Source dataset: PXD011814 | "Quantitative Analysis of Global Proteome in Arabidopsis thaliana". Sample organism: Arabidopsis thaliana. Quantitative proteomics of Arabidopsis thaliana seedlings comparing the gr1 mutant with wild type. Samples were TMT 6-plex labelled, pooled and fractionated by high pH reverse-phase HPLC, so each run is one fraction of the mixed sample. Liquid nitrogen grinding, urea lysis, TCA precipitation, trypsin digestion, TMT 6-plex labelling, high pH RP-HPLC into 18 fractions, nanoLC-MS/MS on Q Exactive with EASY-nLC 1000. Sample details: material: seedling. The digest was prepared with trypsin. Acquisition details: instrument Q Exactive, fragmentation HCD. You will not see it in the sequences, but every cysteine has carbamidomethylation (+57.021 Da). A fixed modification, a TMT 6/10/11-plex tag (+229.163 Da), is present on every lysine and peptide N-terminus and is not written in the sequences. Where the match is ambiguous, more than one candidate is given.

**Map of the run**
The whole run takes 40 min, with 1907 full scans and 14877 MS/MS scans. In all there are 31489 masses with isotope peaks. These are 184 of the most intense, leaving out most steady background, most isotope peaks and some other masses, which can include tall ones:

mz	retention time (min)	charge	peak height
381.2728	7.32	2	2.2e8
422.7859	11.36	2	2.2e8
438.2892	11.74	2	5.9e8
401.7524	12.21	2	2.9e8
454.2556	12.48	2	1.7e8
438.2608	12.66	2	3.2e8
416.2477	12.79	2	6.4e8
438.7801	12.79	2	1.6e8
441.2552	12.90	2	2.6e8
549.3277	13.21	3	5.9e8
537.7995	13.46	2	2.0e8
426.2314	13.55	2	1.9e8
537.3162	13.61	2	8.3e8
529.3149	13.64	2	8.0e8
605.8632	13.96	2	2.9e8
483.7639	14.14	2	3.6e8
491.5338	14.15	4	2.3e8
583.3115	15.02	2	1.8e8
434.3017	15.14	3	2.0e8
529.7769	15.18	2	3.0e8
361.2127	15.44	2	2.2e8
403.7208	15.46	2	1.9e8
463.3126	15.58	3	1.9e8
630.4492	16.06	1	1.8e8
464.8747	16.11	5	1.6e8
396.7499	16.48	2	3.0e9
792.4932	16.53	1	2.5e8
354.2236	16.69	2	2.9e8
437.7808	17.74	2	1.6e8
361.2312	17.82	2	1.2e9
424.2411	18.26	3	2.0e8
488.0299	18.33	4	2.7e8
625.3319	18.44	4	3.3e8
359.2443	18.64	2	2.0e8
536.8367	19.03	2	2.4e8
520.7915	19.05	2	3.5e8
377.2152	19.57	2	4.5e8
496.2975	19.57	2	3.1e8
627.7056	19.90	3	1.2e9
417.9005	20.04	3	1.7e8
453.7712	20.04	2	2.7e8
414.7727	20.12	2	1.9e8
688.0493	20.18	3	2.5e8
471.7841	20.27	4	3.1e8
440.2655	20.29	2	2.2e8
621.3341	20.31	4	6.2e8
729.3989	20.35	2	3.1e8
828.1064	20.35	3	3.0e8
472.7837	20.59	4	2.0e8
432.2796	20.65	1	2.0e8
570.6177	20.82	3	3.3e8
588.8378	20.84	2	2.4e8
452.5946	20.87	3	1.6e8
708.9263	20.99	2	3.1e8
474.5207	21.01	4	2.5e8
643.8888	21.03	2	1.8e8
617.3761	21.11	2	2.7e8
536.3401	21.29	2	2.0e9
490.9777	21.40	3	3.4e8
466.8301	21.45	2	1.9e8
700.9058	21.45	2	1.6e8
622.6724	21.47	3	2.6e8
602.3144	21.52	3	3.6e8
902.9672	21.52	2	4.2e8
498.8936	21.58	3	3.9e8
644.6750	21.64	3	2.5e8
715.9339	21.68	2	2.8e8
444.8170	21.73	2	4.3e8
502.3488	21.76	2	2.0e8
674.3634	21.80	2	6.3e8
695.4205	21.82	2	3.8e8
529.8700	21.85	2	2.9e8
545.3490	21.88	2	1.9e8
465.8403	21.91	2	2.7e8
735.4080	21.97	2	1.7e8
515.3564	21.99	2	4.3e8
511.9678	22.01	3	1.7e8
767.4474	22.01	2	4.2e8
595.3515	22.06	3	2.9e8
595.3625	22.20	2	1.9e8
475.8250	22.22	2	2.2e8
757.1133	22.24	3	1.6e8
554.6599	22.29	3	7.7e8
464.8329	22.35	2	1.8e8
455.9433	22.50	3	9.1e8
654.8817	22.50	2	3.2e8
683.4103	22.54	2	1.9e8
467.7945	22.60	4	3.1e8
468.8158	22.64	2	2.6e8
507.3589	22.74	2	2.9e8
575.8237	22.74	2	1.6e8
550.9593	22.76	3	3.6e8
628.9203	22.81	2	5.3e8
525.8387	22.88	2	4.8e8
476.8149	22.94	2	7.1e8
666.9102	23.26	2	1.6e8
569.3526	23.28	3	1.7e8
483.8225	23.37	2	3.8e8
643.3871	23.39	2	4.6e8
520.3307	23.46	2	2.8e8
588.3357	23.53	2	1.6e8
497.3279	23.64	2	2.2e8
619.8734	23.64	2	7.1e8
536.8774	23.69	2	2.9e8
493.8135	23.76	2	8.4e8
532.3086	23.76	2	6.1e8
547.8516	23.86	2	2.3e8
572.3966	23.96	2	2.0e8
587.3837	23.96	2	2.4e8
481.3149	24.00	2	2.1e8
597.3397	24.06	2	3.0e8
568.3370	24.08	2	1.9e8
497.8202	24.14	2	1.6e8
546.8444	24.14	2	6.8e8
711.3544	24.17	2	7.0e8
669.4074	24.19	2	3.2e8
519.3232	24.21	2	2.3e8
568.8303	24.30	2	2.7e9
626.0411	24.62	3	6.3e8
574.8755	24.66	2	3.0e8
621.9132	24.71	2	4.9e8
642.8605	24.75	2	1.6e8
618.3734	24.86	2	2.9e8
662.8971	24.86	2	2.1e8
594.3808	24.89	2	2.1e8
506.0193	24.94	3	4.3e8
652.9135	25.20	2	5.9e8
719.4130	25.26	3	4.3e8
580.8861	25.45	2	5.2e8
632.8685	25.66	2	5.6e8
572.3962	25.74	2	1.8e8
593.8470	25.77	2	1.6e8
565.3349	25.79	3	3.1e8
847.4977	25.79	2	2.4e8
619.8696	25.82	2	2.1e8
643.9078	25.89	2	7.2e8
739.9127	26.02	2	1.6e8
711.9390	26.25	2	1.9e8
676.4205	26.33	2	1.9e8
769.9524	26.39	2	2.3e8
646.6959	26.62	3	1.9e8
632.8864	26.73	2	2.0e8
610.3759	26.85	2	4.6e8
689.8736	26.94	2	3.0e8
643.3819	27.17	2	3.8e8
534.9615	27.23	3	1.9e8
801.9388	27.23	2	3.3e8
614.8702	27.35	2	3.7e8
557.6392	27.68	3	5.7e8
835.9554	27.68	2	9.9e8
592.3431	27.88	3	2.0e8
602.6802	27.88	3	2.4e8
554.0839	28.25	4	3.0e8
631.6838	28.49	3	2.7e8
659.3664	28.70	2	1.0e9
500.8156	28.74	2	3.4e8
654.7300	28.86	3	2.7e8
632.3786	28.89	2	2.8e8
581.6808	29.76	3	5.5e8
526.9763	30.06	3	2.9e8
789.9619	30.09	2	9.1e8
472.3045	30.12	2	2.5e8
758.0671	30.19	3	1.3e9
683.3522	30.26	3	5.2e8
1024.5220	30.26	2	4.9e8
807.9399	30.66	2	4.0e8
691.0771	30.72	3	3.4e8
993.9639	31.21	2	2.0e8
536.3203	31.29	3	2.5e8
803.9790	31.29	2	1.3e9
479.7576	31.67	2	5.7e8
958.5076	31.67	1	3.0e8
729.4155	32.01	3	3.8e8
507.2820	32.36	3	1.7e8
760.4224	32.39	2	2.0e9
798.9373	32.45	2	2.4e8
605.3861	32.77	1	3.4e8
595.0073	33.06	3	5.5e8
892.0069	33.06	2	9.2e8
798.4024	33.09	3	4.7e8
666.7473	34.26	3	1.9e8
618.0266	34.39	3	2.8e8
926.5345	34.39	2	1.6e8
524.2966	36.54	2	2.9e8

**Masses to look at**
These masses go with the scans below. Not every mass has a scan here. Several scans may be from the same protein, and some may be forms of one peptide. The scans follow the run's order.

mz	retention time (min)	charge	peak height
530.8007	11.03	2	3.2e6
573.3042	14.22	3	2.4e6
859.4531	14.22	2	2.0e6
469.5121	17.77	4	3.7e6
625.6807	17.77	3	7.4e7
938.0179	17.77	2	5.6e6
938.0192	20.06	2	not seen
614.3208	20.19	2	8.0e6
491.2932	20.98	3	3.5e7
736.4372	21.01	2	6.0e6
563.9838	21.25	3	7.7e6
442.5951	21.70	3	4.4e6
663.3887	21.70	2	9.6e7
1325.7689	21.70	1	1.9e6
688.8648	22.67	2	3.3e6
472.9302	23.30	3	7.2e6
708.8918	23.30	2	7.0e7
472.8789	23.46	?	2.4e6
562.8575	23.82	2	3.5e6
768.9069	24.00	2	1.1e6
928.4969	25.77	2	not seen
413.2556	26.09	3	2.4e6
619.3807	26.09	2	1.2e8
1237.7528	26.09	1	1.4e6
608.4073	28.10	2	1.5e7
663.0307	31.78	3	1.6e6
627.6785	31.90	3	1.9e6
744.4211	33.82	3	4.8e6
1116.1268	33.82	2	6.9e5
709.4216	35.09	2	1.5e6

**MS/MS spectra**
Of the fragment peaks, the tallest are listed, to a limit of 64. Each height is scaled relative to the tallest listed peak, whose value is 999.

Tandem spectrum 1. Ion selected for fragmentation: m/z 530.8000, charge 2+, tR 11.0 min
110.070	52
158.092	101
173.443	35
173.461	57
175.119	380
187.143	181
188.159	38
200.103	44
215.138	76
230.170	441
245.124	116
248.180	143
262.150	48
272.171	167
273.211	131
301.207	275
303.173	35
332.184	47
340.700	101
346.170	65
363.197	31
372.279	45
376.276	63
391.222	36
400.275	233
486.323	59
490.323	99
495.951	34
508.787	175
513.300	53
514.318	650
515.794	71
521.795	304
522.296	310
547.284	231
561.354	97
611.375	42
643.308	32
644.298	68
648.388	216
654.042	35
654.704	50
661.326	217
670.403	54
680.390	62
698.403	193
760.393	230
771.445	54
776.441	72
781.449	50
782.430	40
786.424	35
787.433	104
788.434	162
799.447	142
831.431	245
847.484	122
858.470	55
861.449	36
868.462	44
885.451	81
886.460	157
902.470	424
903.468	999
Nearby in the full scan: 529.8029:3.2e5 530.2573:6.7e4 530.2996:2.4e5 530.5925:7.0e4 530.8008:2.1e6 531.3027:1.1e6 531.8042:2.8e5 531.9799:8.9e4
Annotation: 175.119 = y(1) +R, 262.150 = y(2) +S, 363.197 = y(3) +T, 547.284 = y(5) +PS, 661.326 = y(6) +N, 760.393 = y(7) +V, 301.207 = b(1) +A, 400.275 = b(2) +V, 514.318 = b(3) +N, 611.375 = b(4) +P, 698.403 = b(5) +S, 799.447 = b(6) +T, 158.092 = y(1)-NH3, 245.124 = y(2)-NH3, 346.170 = y(3)-NH3, 643.308 = y(6)-H2O, 644.298 = y(6)-NH3, 680.390 = b(5)-H2O, 781.449 = b(6)-H2O, 782.430 = b(6)-NH3, 868.462 = b(7)-H2O, 273.211 = a(1), 372.279 = a(2), 486.323 = a(3), 521.795 = parent-H2O(2+), 230.170 = intact tag, 522.296 = parent-H2O(2+) isotope
Best hit: AVNPSTSR
Confidence in the match: near certain

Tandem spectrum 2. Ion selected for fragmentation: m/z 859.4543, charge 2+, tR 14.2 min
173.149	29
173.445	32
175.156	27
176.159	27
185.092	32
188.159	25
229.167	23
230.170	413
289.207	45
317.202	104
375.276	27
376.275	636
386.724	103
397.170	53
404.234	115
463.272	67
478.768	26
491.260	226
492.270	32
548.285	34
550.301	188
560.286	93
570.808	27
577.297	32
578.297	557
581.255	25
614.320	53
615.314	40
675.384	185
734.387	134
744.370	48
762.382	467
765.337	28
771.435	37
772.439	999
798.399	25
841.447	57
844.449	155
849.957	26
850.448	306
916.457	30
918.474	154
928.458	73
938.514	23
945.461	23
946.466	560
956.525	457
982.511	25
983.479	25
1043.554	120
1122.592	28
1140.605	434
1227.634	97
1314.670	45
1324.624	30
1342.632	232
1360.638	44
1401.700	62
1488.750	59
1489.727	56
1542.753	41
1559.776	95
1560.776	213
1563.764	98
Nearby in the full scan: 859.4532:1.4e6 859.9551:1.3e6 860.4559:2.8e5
Annotation: 376.275 = y(1) +K, 675.384 = y(4) +PSD, 772.439 = y(5) +P, 956.525 = y(7) +PS, 478.768 = y(7)(2+), 1043.554 = y(8) +S, 1140.605 = y(9) +P, 570.808 = y(9)(2+), 1227.634 = y(10) +S, 614.320 = y(10)(2+), 1314.670 = y(11) +S, 1401.700 = y(12) +S, 317.202 = b(1) +S, 404.234 = b(2) +S, 491.260 = b(3) +S, 578.297 = b(4) +S, 762.382 = b(6) +PS, 946.466 = b(8) +PS, 1342.632 = b(12), 938.514 = y(7)-H2O, 1122.592 = y(9)-H2O, 560.286 = b(4)-H2O, 744.370 = b(6)-H2O, 928.458 = b(8)-H2O, 1324.624 = b(12)-H2O, 289.207 = a(1), 463.272 = a(3), 550.301 = a(4), 734.387 = a(6), 918.474 = a(8), 850.448 = parent-H2O(2+), 185.092 = int SP, 397.170 = int PPSD, 581.255 = int PSPPSD, 230.170 = intact tag
Best hit: SSSSPSPSPPSDK
Confidence in the match: near certain

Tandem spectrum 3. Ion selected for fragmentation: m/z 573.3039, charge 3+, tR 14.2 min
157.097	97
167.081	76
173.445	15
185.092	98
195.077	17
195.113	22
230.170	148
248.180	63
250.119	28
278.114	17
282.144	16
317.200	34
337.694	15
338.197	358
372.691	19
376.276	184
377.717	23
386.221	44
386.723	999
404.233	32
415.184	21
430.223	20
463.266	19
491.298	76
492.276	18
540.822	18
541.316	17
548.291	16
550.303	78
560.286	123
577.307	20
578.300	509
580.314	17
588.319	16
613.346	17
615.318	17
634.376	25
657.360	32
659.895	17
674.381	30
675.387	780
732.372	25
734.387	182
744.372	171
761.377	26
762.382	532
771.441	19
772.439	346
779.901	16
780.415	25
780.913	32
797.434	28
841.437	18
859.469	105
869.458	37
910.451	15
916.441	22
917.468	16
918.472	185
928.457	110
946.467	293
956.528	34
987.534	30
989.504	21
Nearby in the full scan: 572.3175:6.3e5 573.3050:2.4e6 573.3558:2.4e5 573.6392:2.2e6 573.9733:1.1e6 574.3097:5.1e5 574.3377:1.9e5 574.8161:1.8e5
The same neutral mass as scan 2, in a different charge state and at about the same time. Shared peaks include scan 2's b(2), b(4), b(6), b(8), y(1), y(4), y(5) and y(7).
Annotation: 376.276 = y(1) +K, 491.298 = y(2) +D, 675.387 = y(4) +PS, 338.197 = y(4)(2+), 772.439 = y(5) +P, 386.723 = y(5)(2+), 859.469 = y(6) +S, 956.528 = y(7) +P, 317.200 = b(1) +S, 404.233 = b(2) +S, 578.300 = b(4) +SS, 762.382 = b(6) +PS, 946.467 = b(8) +PS, 377.717 = y(5)-H2O(2+), 386.221 = b(2)-H2O, 560.286 = b(4)-H2O, 744.372 = b(6)-H2O, 928.457 = b(8)-H2O, 463.266 = a(3), 550.303 = a(4), 734.387 = a(6), 918.472 = a(8), 157.097 = int SP-CO, 167.081 = int SP-H2O, 185.092 = int SP, 195.113 = int PP, 282.144 = int PSP, 230.170 = intact tag
Best hit: SSSSPSPSPPSDK
Confidence in the match: near certain

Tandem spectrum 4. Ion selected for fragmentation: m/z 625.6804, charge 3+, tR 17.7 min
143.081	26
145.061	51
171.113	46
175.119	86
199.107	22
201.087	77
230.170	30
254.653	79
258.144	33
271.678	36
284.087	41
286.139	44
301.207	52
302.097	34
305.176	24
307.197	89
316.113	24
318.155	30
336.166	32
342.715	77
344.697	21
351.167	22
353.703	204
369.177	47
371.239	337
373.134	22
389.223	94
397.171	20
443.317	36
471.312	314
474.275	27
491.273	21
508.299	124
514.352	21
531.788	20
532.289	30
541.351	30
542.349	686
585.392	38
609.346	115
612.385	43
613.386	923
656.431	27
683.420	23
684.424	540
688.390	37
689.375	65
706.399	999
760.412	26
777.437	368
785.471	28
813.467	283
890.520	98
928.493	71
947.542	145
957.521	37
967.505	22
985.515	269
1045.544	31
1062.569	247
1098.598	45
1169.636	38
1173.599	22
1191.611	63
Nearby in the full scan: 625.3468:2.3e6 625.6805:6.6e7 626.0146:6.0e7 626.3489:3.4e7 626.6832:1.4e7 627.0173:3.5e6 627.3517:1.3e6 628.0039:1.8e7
Annotation: 175.119 = y(1) +R, 371.239 = y(3) +PV, 508.299 = y(4) +H, 254.653 = y(4)(2+), 609.346 = y(5) +T, 305.176 = y(5)(2+), 706.399 = y(6) +P, 353.703 = y(6)(2+), 777.437 = y(7) +A, 389.223 = y(7)(2+), 890.520 = y(8) +L, 947.542 = y(9) +G, 474.275 = y(9)(2+), 1062.569 = y(10) +N[Deamidated], 531.788 = y(10)(2+), 1191.611 = y(11) +E, 301.207 = b(1) +A, 471.312 = b(3) +AV, 542.349 = b(4) +A, 613.386 = b(5) +A, 684.424 = b(6) +A, 813.467 = b(7) +E, 928.493 = b(8) +N[Deamidated], 985.515 = b(9) +G, 1098.598 = b(10) +L, 1169.636 = b(11) +A, 491.273 = y(4)-NH3, 688.390 = y(6)-H2O, 689.375 = y(6)-NH3, 344.697 = y(6)-H2O(2+), 760.412 = y(7)-NH3, 1045.544 = y(10)-NH3, 1173.599 = y(11)-H2O, 967.505 = b(9)-H2O, 443.317 = a(3), 514.352 = a(4), 585.392 = a(5), 656.431 = a(6), 785.471 = a(7), 957.521 = a(9), 143.081 = int AA, 171.113 = int AV, 199.107 = int PT, 201.087 = int AE, 284.087 = int EN[Deamidated]G-H2O, 286.139 = int N[Deamidated]GL, 302.097 = int EN[Deamidated]G, 316.113 = int AEN[Deamidated], 318.155 = int PTH-H2O, 336.166 = int PTH, 373.134 = int AEN[Deamidated]G, 532.289 = int PTHPV, 230.170 = intact tag
Best hit: AAVAAAEN[Deamidated]GLAPTHPVR
Confidence in the match: near certain

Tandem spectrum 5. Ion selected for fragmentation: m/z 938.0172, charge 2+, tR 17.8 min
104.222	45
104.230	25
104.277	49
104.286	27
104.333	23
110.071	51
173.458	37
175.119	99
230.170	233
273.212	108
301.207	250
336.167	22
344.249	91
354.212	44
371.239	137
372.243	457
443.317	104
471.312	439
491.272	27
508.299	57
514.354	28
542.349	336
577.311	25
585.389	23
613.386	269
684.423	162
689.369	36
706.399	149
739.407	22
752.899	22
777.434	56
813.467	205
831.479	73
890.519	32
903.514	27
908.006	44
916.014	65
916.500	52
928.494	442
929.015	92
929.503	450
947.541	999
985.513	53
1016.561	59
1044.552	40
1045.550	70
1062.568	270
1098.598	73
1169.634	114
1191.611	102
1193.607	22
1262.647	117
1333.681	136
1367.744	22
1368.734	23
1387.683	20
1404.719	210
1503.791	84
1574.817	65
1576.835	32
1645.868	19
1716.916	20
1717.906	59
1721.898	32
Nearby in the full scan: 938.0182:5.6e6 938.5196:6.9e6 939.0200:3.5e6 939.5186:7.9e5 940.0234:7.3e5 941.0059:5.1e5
The same neutral mass as scan 4, in a different charge state and at about the same time. Shared peaks include that scan's y(3), y(4), y(6), y(7), y(8), y(9), y(10) and y(11).
Annotation: 175.119 = y(1) +R, 371.239 = y(3) +PV, 508.299 = y(4) +H, 706.399 = y(6) +PT, 777.434 = y(7) +A, 890.519 = y(8) +L, 947.541 = y(9) +G, 1062.568 = y(10) +N[Deamidated], 1191.611 = y(11) +E, 1262.647 = y(12) +A, 1333.681 = y(13) +A, 1404.719 = y(14) +A, 1503.791 = y(15) +V, 1574.817 = y(16) +A, 301.207 = b(1) +A, 372.243 = b(2) +A, 471.312 = b(3) +V, 542.349 = b(4) +A, 613.386 = b(5) +A, 684.423 = b(6) +A, 813.467 = b(7) +E, 928.494 = b(8) +N[Deamidated], 985.513 = b(9) +G, 1098.598 = b(10) +L, 1169.634 = b(11) +A, 1367.744 = b(13) +PT, 752.899 = b(14)(2+) +H, 354.212 = y(3)-NH3, 491.272 = y(4)-NH3, 689.369 = y(6)-NH3, 1044.552 = y(10)-H2O, 1045.550 = y(10)-NH3, 1387.683 = y(14)-NH3, 273.212 = a(1), 344.249 = a(2), 443.317 = a(3), 514.354 = a(4), 585.389 = a(5), 929.015 = parent-H2O(2+), 929.503 = parent-NH3(2+), 336.167 = int PTH, 110.071 = Imm-H, 230.170 = intact tag
Best hit: AAVAAAEN[Deamidated]GLAPTHPVR
Confidence in the match: near certain

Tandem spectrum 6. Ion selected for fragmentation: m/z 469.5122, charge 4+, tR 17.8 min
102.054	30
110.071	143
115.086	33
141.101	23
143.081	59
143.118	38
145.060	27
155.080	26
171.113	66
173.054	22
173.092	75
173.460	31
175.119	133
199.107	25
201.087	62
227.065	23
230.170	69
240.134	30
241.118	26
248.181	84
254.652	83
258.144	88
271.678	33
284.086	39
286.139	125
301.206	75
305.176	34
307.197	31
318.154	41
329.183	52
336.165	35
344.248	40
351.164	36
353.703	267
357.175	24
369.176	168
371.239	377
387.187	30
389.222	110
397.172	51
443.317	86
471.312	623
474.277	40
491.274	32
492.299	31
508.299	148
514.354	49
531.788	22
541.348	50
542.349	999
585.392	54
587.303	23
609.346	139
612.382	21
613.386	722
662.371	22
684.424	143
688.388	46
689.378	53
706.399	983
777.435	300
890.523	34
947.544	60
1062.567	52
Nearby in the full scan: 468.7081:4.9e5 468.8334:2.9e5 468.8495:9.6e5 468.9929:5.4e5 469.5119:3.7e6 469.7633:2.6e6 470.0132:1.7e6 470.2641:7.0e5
Same neutral mass as scan 5, at another charge and at about the same time. Recurring here: scan 5's y(1), y(3), y(4), y(6), y(7), y(8), y(9) and y(10).
Annotation: 175.119 = y(1) +R, 371.239 = y(3) +PV, 508.299 = y(4) +H, 254.652 = y(4)(2+), 609.346 = y(5) +T, 305.176 = y(5)(2+), 706.399 = y(6) +P, 353.703 = y(6)(2+), 777.435 = y(7) +A, 389.222 = y(7)(2+), 890.523 = y(8) +L, 947.544 = y(9) +G, 474.277 = y(9)(2+), 1062.567 = y(10) +N[Deamidated], 531.788 = y(10)(2+), 301.206 = b(1) +A, 471.312 = b(3) +AV, 542.349 = b(4) +A, 613.386 = b(5) +A, 684.424 = b(6) +A, 491.274 = y(4)-NH3, 688.388 = y(6)-H2O, 689.378 = y(6)-NH3, 587.303 = y(11)-H2O(2+), 344.248 = a(2), 443.317 = a(3), 514.354 = a(4), 585.392 = a(5), 115.086 = int AA-CO, 143.081 = int AA, 143.118 = int AV-CO, 145.060 = int N[Deamidated]G-CO, 171.113 = int AV, 173.054 = int N[Deamidated]G, 173.092 = int AE-CO, 199.107 = int PT, 201.087 = int AE, 286.139 = int N[Deamidated]GL, 318.154 = int PTH-H2O, 336.165 = int PTH, 357.175 = int N[Deamidated]GLA, 102.054 = Imm-E, 110.071 = Imm-H, 230.170 = intact tag
Best hit: AAVAAAEN[Deamidated]GLAPTHPVR
Confidence in the match: very likely

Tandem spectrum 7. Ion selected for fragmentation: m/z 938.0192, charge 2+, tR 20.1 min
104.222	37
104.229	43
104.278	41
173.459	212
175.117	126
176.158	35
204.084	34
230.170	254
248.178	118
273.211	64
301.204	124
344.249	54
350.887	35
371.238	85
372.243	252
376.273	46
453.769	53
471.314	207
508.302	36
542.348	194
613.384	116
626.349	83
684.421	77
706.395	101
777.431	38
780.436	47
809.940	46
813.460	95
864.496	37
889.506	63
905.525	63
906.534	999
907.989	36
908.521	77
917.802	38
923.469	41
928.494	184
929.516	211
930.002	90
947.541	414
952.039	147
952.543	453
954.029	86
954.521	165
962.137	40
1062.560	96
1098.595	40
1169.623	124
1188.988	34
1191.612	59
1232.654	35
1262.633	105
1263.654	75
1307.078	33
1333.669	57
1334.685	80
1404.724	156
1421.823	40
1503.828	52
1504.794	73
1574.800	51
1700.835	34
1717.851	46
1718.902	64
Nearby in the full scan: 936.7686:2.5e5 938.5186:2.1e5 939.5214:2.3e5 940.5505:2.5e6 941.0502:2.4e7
The same precursor as scan 5, but 2 min later. Shared peaks include scan 5's y(7), y(9), y(10), y(11), y(12), y(13), y(14) and y(16).
Annotation: 175.117 = y(1) +R, 371.238 = y(3) +PV, 508.302 = y(4) +H, 706.395 = y(6) +PT, 777.431 = y(7) +A, 947.541 = y(9) +GL, 1062.560 = y(10) +N[Deamidated], 1191.612 = y(11) +E, 1262.633 = y(12) +A, 1333.669 = y(13) +A, 1404.724 = y(14) +A, 1574.800 = y(16) +AV, 301.204 = b(1) +A, 372.243 = b(2) +A, 471.314 = b(3) +V, 542.348 = b(4) +A, 613.384 = b(5) +A, 684.421 = b(6) +A, 813.460 = b(7) +E, 928.494 = b(8) +N[Deamidated], 1098.595 = b(10) +GL, 1169.623 = b(11) +A, 1504.794 = b(14) +PTH, 273.211 = a(1), 344.249 = a(2), 929.516 = parent-NH3(2+), 230.170 = intact tag
Best hit: AAVAAAEN[Deamidated]GLAPTHPVR
Confidence in the match: near certain

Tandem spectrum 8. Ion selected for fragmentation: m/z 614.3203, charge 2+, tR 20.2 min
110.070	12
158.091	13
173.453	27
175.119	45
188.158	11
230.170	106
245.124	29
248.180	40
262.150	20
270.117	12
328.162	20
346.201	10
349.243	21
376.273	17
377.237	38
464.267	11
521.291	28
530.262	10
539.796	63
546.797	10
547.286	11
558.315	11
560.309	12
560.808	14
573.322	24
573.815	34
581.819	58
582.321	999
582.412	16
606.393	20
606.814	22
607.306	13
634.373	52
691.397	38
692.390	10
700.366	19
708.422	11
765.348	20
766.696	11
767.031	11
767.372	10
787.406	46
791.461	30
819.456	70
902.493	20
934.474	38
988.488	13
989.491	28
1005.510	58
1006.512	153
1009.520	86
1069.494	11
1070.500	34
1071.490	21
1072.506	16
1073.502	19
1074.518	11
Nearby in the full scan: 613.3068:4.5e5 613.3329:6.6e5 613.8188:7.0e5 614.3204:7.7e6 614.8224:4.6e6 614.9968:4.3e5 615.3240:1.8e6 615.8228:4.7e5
Annotation: 175.119 = y(1) +R, 262.150 = y(2) +S, 377.237 = b(1) +F, 464.267 = b(2) +S, 521.291 = b(3) +G, 634.373 = b(4) +L, 691.397 = b(5) +G, 819.456 = b(6) +Q, 158.091 = y(1)-NH3, 245.124 = y(2)-NH3, 700.366 = y(7)-CH4SO, 787.406 = y(8)-CH4SO, 902.493 = b(7)-CH4SO, 349.243 = a(1), 791.461 = a(6), 582.321 = parent-CH4SO(2+), 230.170 = intact tag
Best hit: FSGLGQM[Oxidation]SR
Confidence in the match: very likely

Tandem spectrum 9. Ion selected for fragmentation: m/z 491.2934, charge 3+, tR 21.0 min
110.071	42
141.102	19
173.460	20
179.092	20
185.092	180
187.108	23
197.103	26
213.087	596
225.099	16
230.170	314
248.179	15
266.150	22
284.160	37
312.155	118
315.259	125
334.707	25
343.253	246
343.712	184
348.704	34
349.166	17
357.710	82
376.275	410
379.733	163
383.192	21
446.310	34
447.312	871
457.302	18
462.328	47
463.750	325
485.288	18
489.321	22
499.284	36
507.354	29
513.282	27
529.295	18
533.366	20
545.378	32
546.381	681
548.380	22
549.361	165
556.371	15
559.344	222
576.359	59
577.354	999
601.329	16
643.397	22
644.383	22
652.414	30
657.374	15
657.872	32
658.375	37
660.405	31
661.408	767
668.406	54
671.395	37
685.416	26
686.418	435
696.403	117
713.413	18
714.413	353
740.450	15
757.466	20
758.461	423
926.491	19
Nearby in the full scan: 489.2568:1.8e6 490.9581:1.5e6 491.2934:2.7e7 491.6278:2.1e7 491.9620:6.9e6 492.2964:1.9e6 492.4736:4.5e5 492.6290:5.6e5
Annotation: 376.275 = y(1) +K, 447.312 = y(2) +A, 546.381 = y(3) +V, 661.408 = y(4) +D, 758.461 = y(5) +P, 379.733 = y(5)(2+), 343.253 = b(1) +I, 577.354 = b(3) +FS, 714.413 = b(4) +H, 357.710 = b(4)(2+), 926.491 = b(6) +PD, 463.750 = b(6)(2+), 513.282 = b(7)(2+) +V, 643.397 = y(4)-H2O, 644.383 = y(4)-NH3, 740.450 = y(5)-H2O, 559.344 = b(3)-H2O, 696.403 = b(4)-H2O, 348.704 = b(4)-H2O(2+), 315.259 = a(1), 462.328 = a(2), 549.361 = a(3), 686.418 = a(4), 485.288 = parent-H2O(3+), 185.092 = int PD-CO, 197.103 = int SH-CO, 213.087 = int PD, 225.099 = int SH, 312.155 = int PDV, 383.192 = int PDVA, 110.071 = Imm-H, 230.170 = intact tag
Best hit: IFSHPDVAK
Confidence in the match: near certain

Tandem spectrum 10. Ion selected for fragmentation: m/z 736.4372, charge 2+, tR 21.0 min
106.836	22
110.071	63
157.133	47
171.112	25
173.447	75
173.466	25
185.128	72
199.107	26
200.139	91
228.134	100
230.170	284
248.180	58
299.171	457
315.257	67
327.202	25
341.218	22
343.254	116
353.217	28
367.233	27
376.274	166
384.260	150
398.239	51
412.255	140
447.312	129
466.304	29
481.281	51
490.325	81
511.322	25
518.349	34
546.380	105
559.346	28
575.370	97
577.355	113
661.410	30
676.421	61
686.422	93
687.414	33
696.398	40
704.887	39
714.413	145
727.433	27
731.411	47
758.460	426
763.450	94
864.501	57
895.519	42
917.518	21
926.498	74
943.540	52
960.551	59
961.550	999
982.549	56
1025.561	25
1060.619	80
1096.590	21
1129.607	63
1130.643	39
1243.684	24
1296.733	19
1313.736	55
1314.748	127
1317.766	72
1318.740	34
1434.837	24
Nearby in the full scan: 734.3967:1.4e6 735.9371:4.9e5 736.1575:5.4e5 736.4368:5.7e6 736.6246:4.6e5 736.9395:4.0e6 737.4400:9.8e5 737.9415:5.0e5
Same neutral mass as scan 9, at another charge and at about the same time. Recurring here: scan 9's b(3), b(4), b(6), y(1), y(2), y(3), y(4) and y(5).
Annotation: 376.274 = y(1) +K, 447.312 = y(2) +A, 546.380 = y(3) +V, 661.410 = y(4) +D, 758.460 = y(5) +P, 895.519 = y(6) +H, 982.549 = y(7) +S, 343.254 = b(1) +I, 490.325 = b(2) +F, 577.355 = b(3) +S, 714.413 = b(4) +H, 926.498 = b(6) +PD, 1025.561 = b(7) +V, 1096.590 = b(8) +A, 559.346 = b(3)-H2O, 696.398 = b(4)-H2O, 315.257 = a(1), 686.422 = a(4), 727.433 = parent-H2O(2+), 110.071 = Imm-H, 230.170 = intact tag
Best hit: IFSHPDVAK
Confidence in the match: near certain

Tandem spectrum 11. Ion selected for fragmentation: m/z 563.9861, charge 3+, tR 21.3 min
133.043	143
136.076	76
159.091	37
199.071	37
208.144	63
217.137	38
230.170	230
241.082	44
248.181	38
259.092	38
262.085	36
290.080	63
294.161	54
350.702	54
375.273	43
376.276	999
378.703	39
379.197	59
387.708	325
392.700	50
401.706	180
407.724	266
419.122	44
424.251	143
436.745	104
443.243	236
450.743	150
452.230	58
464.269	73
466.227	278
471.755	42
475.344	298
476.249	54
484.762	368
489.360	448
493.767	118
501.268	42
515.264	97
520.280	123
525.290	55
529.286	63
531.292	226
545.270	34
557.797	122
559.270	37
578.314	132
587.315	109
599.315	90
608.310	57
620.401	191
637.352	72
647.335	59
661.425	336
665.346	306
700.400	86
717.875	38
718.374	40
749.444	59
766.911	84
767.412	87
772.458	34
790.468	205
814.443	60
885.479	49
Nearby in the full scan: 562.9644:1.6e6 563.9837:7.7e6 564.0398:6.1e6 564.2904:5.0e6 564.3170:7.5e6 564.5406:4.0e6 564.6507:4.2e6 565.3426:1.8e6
Annotation: -
Best hit: unassigned

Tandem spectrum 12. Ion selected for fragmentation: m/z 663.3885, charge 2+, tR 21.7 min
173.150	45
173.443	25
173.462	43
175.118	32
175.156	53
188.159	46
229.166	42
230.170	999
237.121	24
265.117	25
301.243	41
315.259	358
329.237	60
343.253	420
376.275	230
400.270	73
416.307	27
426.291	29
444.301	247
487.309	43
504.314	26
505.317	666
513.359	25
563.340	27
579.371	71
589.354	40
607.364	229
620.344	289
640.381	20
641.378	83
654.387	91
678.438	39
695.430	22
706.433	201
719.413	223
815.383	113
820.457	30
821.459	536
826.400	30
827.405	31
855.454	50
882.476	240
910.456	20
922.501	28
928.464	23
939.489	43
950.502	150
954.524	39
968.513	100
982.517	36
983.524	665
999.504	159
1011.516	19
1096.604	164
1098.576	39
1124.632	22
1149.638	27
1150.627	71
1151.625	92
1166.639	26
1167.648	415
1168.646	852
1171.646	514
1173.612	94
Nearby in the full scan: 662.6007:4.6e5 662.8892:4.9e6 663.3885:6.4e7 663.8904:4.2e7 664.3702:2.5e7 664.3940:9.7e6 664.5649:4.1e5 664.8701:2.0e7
Annotation: 376.275 = y(1) +K, 505.317 = y(2) +E, 620.344 = y(3) +D, 719.413 = y(4) +V, 882.476 = y(5) +Y, 983.524 = y(6) +T, 343.253 = b(1) +I, 444.301 = b(2) +T, 607.364 = b(3) +Y, 706.433 = b(4) +V, 821.459 = b(5) +D, 950.502 = b(6) +E, 487.309 = y(2)-H2O, 426.291 = b(2)-H2O, 589.354 = b(3)-H2O, 315.259 = a(1), 416.307 = a(2), 579.371 = a(3), 678.438 = a(4), 922.501 = a(6), 654.387 = parent-H2O(2+), 237.121 = int TY-CO, 265.117 = int TY, 230.170 = intact tag
Best hit: ITYVDEK
Confidence in the match: near certain

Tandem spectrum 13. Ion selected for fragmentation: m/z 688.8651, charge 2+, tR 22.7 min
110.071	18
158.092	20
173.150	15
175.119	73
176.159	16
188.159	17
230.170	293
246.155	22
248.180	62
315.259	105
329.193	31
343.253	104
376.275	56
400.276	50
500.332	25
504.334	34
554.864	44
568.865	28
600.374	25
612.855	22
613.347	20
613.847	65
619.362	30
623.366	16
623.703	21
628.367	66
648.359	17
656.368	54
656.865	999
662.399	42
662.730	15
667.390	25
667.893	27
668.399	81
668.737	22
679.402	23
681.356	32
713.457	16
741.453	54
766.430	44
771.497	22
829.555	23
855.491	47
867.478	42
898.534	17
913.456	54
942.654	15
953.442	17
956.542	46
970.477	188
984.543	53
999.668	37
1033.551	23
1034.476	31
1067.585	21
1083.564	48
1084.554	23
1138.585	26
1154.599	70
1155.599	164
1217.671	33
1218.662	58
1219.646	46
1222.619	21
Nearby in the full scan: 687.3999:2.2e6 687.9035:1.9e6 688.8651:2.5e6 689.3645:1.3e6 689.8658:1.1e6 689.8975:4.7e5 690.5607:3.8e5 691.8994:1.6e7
Annotation: 175.119 = y(1) +R, 246.155 = y(2) +A, 1034.476 = y(9), 343.253 = b(1) +I, 400.276 = b(2) +G, 628.367 = b(4) +PM, 741.453 = b(5) +L, 855.491 = b(6) +N, 984.543 = b(7) +E, 158.092 = y(1)-NH3, 329.193 = y(3)-CH4SO, 913.456 = y(8)-CH4SO, 970.477 = y(9)-CH4SO, 315.259 = a(1), 600.374 = a(4), 713.457 = a(5), 956.542 = a(7), 656.865 = parent-CH4SO(2+), 230.170 = intact tag
Best hit: IGPMLNEM[Oxidation]AR
Confidence in the match: near certain

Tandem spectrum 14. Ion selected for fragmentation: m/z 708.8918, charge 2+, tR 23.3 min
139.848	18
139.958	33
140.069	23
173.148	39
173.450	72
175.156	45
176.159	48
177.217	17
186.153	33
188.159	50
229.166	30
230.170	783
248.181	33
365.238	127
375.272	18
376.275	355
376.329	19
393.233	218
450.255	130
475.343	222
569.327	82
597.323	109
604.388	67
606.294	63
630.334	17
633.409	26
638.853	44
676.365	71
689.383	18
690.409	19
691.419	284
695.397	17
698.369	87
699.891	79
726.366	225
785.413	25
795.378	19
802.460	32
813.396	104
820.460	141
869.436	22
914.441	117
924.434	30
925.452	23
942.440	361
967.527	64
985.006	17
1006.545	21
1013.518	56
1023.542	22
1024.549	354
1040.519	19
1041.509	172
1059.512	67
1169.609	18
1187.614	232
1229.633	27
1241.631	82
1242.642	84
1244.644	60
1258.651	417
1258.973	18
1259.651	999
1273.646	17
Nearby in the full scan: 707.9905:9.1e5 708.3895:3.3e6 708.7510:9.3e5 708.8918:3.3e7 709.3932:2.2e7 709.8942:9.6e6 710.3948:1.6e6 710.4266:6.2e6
Annotation: 376.275 = y(1) +K, 475.343 = y(2) +V, 604.388 = y(3) +E, 691.419 = y(4) +S, 820.460 = y(5) +E, 967.527 = y(6) +F, 1024.549 = y(7) +G, 393.233 = b(1) +Y, 450.255 = b(2) +G, 597.323 = b(3) +F, 726.366 = b(4) +E, 813.396 = b(5) +S, 942.440 = b(6) +E, 1041.509 = b(7) +V, 1006.545 = y(7)-H2O, 924.434 = b(6)-H2O, 365.238 = a(1), 569.327 = a(3), 698.369 = a(4), 914.441 = a(6), 1013.518 = a(7), 699.891 = parent-H2O(2+), 230.170 = intact tag
Best hit: YGFESEVK
Confidence in the match: near certain

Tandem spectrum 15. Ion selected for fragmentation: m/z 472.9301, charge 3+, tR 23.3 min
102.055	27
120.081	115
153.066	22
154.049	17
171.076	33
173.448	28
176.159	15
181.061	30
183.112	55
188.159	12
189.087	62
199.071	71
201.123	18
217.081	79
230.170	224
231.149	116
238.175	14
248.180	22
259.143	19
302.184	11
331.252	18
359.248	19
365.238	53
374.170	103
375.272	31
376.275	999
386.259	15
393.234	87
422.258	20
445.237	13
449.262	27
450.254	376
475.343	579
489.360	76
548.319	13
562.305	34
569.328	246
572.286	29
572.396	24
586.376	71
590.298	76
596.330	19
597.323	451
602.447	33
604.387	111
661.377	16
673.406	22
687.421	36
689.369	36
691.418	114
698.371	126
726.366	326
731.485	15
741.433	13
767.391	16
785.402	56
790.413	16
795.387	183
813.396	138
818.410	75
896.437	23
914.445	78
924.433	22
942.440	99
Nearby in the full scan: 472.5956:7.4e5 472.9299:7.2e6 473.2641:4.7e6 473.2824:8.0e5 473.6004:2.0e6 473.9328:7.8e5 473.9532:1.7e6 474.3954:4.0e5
Same neutral mass as scan 14, in a different charge state and at about the same time. The peaks in common include that scan's b(3), b(4), b(5), b(6), y(1), y(2), y(3) and y(4).
Annotation: 376.275 = y(1) +K, 475.343 = y(2) +V, 238.175 = y(2)(2+), 604.387 = y(3) +E, 691.418 = y(4) +S, 393.234 = b(1) +Y, 450.254 = b(2) +G, 597.323 = b(3) +F, 726.366 = b(4) +E, 813.396 = b(5) +S, 942.440 = b(6) +E, 359.248 = y(1)-NH3, 586.376 = y(3)-H2O, 673.406 = y(4)-H2O, 795.387 = b(5)-H2O, 924.433 = b(6)-H2O, 365.238 = a(1), 422.258 = a(2), 569.328 = a(3), 698.371 = a(4), 785.402 = a(5), 914.445 = a(6), 189.087 = int ES-CO, 199.071 = int ES-H2O, 217.081 = int ES, 102.055 = Imm-E, 120.081 = Imm-F, 230.170 = intact tag
Best hit: YGFESEVK
Confidence in the match: near certain

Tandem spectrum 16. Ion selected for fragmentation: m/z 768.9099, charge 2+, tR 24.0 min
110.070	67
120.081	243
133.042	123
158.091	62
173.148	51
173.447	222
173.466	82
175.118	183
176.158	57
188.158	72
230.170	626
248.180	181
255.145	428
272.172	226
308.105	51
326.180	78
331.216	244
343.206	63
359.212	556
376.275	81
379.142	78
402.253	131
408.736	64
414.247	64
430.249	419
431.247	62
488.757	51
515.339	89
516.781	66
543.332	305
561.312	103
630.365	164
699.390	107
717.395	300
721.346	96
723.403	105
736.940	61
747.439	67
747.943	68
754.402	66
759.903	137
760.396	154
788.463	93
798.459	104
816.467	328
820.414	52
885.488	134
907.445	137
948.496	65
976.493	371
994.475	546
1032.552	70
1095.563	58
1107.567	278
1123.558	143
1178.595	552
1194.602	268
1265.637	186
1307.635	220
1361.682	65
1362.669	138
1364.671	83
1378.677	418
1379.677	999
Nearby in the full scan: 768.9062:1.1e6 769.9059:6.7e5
Annotation: 175.118 = y(1) +R, 272.172 = y(2) +P, 343.206 = y(3) +A, 414.247 = y(4) +A, 561.312 = y(5) +F, 721.346 = y(6) +C, 820.414 = y(7) +V, 907.445 = y(8) +S, 994.475 = y(9) +S, 1107.567 = y(10) +I, 1178.595 = y(11) +A, 359.212 = b(1) +E, 430.249 = b(2) +A, 543.332 = b(3) +I, 630.365 = b(4) +S, 717.395 = b(5) +S, 816.467 = b(6) +V, 976.493 = b(7) +C, 1123.558 = b(8) +F, 1194.602 = b(9) +A, 1265.637 = b(10) +A, 158.091 = y(1)-NH3, 255.145 = y(2)-NH3, 326.180 = y(3)-NH3, 699.390 = b(5)-H2O, 798.459 = b(6)-H2O, 331.216 = a(1), 402.253 = a(2), 515.339 = a(3), 948.496 = a(7), 1095.563 = a(8), 759.903 = parent-H2O(2+), 760.396 = parent-NH3(2+), 308.105 = int CF, 379.142 = int CFA, 120.081 = Imm-F, 133.042 = Imm-C(cam), 230.170 = intact tag
Best hit: EAISSVCFAAPR
Confidence in the match: very likely

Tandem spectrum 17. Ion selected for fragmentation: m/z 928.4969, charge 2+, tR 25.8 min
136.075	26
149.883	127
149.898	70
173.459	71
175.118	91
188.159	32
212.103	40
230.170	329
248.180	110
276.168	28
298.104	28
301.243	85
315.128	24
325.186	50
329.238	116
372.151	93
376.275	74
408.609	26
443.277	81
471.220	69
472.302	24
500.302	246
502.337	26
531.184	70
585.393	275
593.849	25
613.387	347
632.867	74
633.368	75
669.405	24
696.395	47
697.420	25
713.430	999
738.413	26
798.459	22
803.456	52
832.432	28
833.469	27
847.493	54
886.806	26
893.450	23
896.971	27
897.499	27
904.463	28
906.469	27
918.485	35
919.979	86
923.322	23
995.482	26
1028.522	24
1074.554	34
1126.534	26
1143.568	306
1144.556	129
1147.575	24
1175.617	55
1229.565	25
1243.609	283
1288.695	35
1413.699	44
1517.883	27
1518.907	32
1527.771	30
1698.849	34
Annotation: 175.118 = y(1) +R, 276.168 = y(2) +T, 502.337 = y(4) +LL, 713.430 = y(6) +PN, 1243.609 = y(11), 1413.699 = y(13) +GI, 1527.771 = y(14) +N, 329.238 = b(1) +V, 443.277 = b(2) +N, 500.302 = b(3) +G, 613.387 = b(4) +I, 1143.568 = b(9), 696.395 = y(6)-NH3, 1126.534 = b(9)-NH3, 301.243 = a(1), 472.302 = a(3), 585.393 = a(4), 919.979 = parent-NH3(2+), 212.103 = int PN, 325.186 = int PNL, 531.184 = int PSCAD, 230.170 = intact tag
Best hit: VNGIPSCADPNLLTR
Confidence in the match: near certain

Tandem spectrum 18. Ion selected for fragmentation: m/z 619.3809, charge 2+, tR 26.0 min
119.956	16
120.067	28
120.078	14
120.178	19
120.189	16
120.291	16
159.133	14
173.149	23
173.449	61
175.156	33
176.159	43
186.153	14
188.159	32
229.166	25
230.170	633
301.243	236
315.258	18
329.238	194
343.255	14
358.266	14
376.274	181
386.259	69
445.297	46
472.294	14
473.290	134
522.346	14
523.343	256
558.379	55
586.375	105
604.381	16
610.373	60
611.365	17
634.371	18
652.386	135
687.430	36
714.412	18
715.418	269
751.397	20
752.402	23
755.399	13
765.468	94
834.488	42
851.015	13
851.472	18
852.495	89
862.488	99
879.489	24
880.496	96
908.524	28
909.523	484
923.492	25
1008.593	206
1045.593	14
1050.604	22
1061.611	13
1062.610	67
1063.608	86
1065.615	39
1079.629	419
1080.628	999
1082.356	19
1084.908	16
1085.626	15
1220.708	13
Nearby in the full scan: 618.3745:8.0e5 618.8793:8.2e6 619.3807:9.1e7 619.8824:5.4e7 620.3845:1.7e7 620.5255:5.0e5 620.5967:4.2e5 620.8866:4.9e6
Annotation: 376.274 = y(1) +K, 523.343 = y(2) +F, 652.386 = y(3) +E, 765.468 = y(4) +L, 852.495 = y(5) +S, 909.523 = y(6) +G, 329.238 = b(1) +V, 386.259 = b(2) +G, 473.290 = b(3) +S, 586.375 = b(4) +L, 715.418 = b(5) +E, 862.488 = b(6) +F, 634.371 = y(3)-H2O, 834.488 = y(5)-H2O, 301.243 = a(1), 358.266 = a(2), 445.297 = a(3), 558.379 = a(4), 610.373 = parent-H2O(2+), 120.078 = Imm-F, 230.170 = intact tag
Best hit: VGSLEFK
Confidence in the match: near certain

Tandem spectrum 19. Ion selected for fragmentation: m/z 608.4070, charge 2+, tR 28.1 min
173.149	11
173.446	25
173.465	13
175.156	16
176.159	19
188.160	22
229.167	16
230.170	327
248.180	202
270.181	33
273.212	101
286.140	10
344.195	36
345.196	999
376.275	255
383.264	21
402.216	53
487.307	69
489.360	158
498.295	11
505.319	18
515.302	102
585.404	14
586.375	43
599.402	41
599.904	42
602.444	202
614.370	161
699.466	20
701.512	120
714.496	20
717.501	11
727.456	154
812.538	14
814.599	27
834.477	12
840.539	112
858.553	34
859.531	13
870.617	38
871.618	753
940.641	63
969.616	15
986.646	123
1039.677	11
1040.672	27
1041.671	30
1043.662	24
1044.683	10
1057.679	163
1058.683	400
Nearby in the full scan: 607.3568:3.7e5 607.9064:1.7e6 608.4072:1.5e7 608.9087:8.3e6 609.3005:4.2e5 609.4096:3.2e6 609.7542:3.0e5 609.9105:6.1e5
Annotation: 376.275 = y(1) +K, 489.360 = y(2) +L, 602.444 = y(3) +L, 701.512 = y(4) +V, 814.599 = y(5) +I, 871.618 = y(6) +G, 345.196 = b(1) +N[Deamidated], 402.216 = b(2) +G, 515.302 = b(3) +I, 614.370 = b(4) +V, 727.456 = b(5) +L, 840.539 = b(6) +L, 487.307 = a(3), 586.375 = a(4), 599.402 = parent-H2O(2+), 270.181 = int GIV, 383.264 = int GIVL, 230.170 = intact tag, 599.904 = parent-H2O(2+) isotope
Best hit: N[Deamidated]GIVLLK
Confidence in the match: near certain

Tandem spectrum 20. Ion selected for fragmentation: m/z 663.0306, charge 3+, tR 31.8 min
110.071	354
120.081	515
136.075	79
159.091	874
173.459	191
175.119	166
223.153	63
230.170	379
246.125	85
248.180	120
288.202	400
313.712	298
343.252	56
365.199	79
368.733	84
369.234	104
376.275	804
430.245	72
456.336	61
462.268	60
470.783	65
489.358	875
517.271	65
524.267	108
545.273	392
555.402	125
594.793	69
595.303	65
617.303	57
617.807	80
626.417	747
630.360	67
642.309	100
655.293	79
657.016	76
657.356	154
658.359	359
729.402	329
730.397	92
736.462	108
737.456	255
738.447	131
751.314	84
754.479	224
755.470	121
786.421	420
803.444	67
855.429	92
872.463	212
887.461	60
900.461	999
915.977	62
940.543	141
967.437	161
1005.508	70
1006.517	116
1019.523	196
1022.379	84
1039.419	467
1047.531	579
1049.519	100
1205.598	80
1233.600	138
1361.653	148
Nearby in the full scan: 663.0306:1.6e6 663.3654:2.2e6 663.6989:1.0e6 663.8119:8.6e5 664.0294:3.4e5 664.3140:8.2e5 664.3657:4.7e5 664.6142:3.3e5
Annotation: 376.275 = y(1) +K, 489.358 = y(2) +L, 626.417 = y(3) +H, 313.712 = y(3)(2+), 754.479 = y(4) +Q, 940.543 = y(5) +W, 470.783 = y(5)(2+), 430.245 = b(2) +AE, 545.273 = b(3) +D, 658.359 = b(4) +L, 729.402 = b(5) +A, 786.421 = b(6) +G, 900.461 = b(7) +N, 1047.531 = b(8) +F, 1233.600 = b(9) +W, 1361.653 = b(10) +Q, 736.462 = y(4)-H2O, 737.456 = y(4)-NH3, 369.234 = y(4)-NH3(2+), 462.268 = y(5)-NH3(2+), 872.463 = a(7), 657.016 = parent-H2O(3+), 657.356 = parent-NH3(3+), 110.071 = Imm-H, 120.081 = Imm-F, 159.091 = Imm-W, 230.170 = intact tag
Best hit: AEDLAGNFWQHLK
Confidence in the match: near certain

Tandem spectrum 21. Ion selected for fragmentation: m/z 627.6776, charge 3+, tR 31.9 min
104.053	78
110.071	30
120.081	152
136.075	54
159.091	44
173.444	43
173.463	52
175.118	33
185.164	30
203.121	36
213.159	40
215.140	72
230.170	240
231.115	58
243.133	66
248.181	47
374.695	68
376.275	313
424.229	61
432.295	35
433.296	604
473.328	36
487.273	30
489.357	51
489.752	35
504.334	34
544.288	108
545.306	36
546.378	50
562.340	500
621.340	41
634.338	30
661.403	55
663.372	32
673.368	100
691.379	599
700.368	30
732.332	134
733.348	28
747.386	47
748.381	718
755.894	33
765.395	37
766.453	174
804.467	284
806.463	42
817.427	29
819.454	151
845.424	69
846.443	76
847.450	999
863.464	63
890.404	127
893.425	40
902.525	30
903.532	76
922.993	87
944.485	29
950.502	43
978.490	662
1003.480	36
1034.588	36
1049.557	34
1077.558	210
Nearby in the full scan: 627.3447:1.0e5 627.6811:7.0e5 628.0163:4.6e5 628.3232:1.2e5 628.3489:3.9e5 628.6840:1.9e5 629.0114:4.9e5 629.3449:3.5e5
Annotation: 376.275 = y(1) +K, 433.296 = y(2) +G, 562.340 = y(3) +E, 691.379 = y(4) +E, 804.467 = y(5) +L, 903.532 = y(6) +V, 544.288 = b(3) +ANE, 748.381 = b(5) +FG, 847.450 = b(6) +V, 978.490 = b(7) +M, 1077.558 = b(8) +V, 673.368 = y(4)-H2O, 819.454 = a(6), 950.502 = a(7), 1049.557 = a(8), 185.164 = int VL-CO, 203.121 = int VM-CO, 213.159 = int VL, 215.140 = int LE-CO, 231.115 = int VM, 243.133 = int LE, 104.053 = Imm-M, 120.081 = Imm-F, 230.170 = intact tag
Best hit: ANEFGVMVLEEGK
Confidence in the match: near certain

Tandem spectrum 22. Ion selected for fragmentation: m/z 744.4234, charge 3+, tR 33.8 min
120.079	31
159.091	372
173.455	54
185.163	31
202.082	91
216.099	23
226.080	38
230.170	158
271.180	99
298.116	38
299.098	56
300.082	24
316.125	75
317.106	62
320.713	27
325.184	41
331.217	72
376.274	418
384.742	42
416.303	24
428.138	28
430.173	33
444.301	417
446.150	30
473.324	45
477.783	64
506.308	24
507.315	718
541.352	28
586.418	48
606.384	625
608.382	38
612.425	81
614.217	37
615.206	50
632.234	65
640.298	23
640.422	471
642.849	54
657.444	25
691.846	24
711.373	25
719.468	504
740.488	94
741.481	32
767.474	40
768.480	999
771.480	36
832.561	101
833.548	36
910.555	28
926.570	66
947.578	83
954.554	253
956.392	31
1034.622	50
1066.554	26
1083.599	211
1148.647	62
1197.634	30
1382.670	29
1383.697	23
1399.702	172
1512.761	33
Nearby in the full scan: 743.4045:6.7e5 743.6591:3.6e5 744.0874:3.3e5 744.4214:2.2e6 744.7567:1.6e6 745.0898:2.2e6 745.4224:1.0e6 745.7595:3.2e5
Annotation: 376.274 = y(1) +K, 507.315 = y(2) +M, 606.384 = y(3) +V, 719.468 = y(4) +L, 947.578 = y(6) +DI, 1148.647 = y(8) +NS, 331.217 = b(1) +T, 444.301 = b(2) +L, 541.352 = b(3) +P, 640.422 = b(4) +V, 768.480 = b(5) +Q, 954.554 = b(6) +W, 1083.599 = b(7) +E, 1197.634 = b(8) +N, 1399.702 = b(10) +SD, 1382.670 = b(10)-NH3, 416.303 = a(2), 612.425 = a(4), 740.488 = a(5), 926.570 = a(6), 202.082 = int NS, 299.098 = int NSD-H2O, 317.106 = int NSD, 325.184 = int PVQ, 430.173 = int WEN, 446.150 = int ENSD, 159.091 = Imm-W, 230.170 = intact tag
Best hit: TLPVQWENSDILVMK
Confidence in the match: near certain

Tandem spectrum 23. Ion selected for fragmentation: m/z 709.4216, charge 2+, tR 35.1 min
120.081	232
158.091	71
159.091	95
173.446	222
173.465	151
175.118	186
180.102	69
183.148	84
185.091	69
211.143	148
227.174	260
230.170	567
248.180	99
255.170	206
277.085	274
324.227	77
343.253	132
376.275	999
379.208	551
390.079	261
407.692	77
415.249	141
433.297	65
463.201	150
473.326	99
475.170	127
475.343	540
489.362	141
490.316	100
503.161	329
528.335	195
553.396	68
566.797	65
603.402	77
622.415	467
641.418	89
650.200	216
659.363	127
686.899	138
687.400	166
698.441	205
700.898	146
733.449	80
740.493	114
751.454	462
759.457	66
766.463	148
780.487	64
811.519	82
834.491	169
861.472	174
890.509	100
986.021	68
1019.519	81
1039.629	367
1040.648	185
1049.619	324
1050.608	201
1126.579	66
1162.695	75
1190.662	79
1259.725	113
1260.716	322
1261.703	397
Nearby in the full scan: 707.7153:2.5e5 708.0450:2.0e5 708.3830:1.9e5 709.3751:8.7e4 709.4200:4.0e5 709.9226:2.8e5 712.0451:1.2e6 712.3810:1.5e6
Annotation: 175.118 = y(1) +R, 379.208 = y(3) +FG, 890.509 = y(8), 415.249 = b(3) +GGA, 528.335 = b(4) +I, 641.418 = b(5) +L, 698.441 = b(6) +G, 811.519 = b(7) +I, 1039.629 = b(9) +LD, 158.091 = y(1)-NH3, 700.898 = parent-NH3(2+), 120.081 = Imm-F, 230.170 = intact tag
Best hit: GGAILGILDFGR
Confidence in the match: near certain

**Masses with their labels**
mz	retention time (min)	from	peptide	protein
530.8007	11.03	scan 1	AVNPSTSR	FIP1
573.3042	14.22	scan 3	SSSSPSPSPPSDK	HCF173
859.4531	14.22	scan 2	SSSSPSPSPPSDK	HCF173
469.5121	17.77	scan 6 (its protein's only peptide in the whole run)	AAVAAAEN[Deamidated]GLAPTHPVR	GRF10 (rests on one peptide)
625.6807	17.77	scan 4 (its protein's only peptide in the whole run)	AAVAAAEN[Deamidated]GLAPTHPVR	GRF10 (rests on one peptide)
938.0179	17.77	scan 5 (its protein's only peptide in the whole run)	AAVAAAEN[Deamidated]GLAPTHPVR	GRF10 (rests on one peptide)
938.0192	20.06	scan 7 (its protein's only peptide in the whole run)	AAVAAAEN[Deamidated]GLAPTHPVR	GRF10 (rests on one peptide)
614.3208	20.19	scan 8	FSGLGQM[Oxidation]SR	HCF173
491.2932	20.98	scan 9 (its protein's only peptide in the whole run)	IFSHPDVAK	GLN1-3 (rests on one peptide)
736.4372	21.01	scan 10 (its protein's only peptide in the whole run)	IFSHPDVAK	GLN1-3 (rests on one peptide)
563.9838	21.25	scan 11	not assigned	-
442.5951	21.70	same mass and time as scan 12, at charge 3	ITYVDEK	PAP8
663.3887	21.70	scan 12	ITYVDEK	PAP8
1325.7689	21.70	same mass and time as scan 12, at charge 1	ITYVDEK	PAP8
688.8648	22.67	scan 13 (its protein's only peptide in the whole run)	IGPMLNEM[Oxidation]AR	GLL22 (rests on one peptide)
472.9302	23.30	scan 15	YGFESEVK	PAP8
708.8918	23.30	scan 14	YGFESEVK	PAP8
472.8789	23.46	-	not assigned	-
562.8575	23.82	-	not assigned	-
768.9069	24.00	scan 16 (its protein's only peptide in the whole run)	EAISSVCFAAPR	ISTL1 (rests on one peptide)
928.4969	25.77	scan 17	VNGIPSCADPNLLTR	BXL7
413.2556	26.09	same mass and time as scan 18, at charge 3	VGSLEFK	PAP8
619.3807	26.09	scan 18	VGSLEFK	PAP8
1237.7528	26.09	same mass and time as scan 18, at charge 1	VGSLEFK	PAP8
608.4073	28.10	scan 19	N[Deamidated]GIVLLK	BXL7 (or a close relative)
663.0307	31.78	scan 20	AEDLAGNFWQHLK	FIP1
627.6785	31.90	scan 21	ANEFGVMVLEEGK	BXL7
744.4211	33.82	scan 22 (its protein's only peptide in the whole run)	TLPVQWENSDILVMK	AD domain-containing protein (A0A178WHV7) (rests on one peptide)
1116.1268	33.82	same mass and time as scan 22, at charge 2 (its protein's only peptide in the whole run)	TLPVQWENSDILVMK	AD domain-containing protein (A0A178WHV7) (rests on one peptide)
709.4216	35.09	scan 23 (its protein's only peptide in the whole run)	GGAILGILDFGR	ARP9 (rests on one peptide)

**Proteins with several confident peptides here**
- Scans 1 and 20: 2 peptides of GEM-like protein 1 (FIP1, Q9SE96). These scans cover residues 99-111 and 210-217 of its 259 residues.
- Scans 2, 3 and 8: 2 peptides of Protein HIGH CHLOROPHYLL FLUORESCENCE PHENOTYPE 173, chloroplastic (HCF173, Q8W4D6). These scans cover residues 48-60 and 124-132 of its 598 residues.
- Scans 12, 14, 15 and 18: 3 peptides of Probable plastid-lipid-associated protein 8, chloroplastic (PAP8, Q941D3). These scans cover residues 198-212 and 215-221 of its 239 residues.
- Scans 17, 19 and 21: 3 peptides of Probable beta-D-xylosidase 7 (BXL7, Q9SGZ5). These scans cover residues 263-277, 396-402 and 739-751 of its 767 residues. 1 of the peptides could also come from a close relative.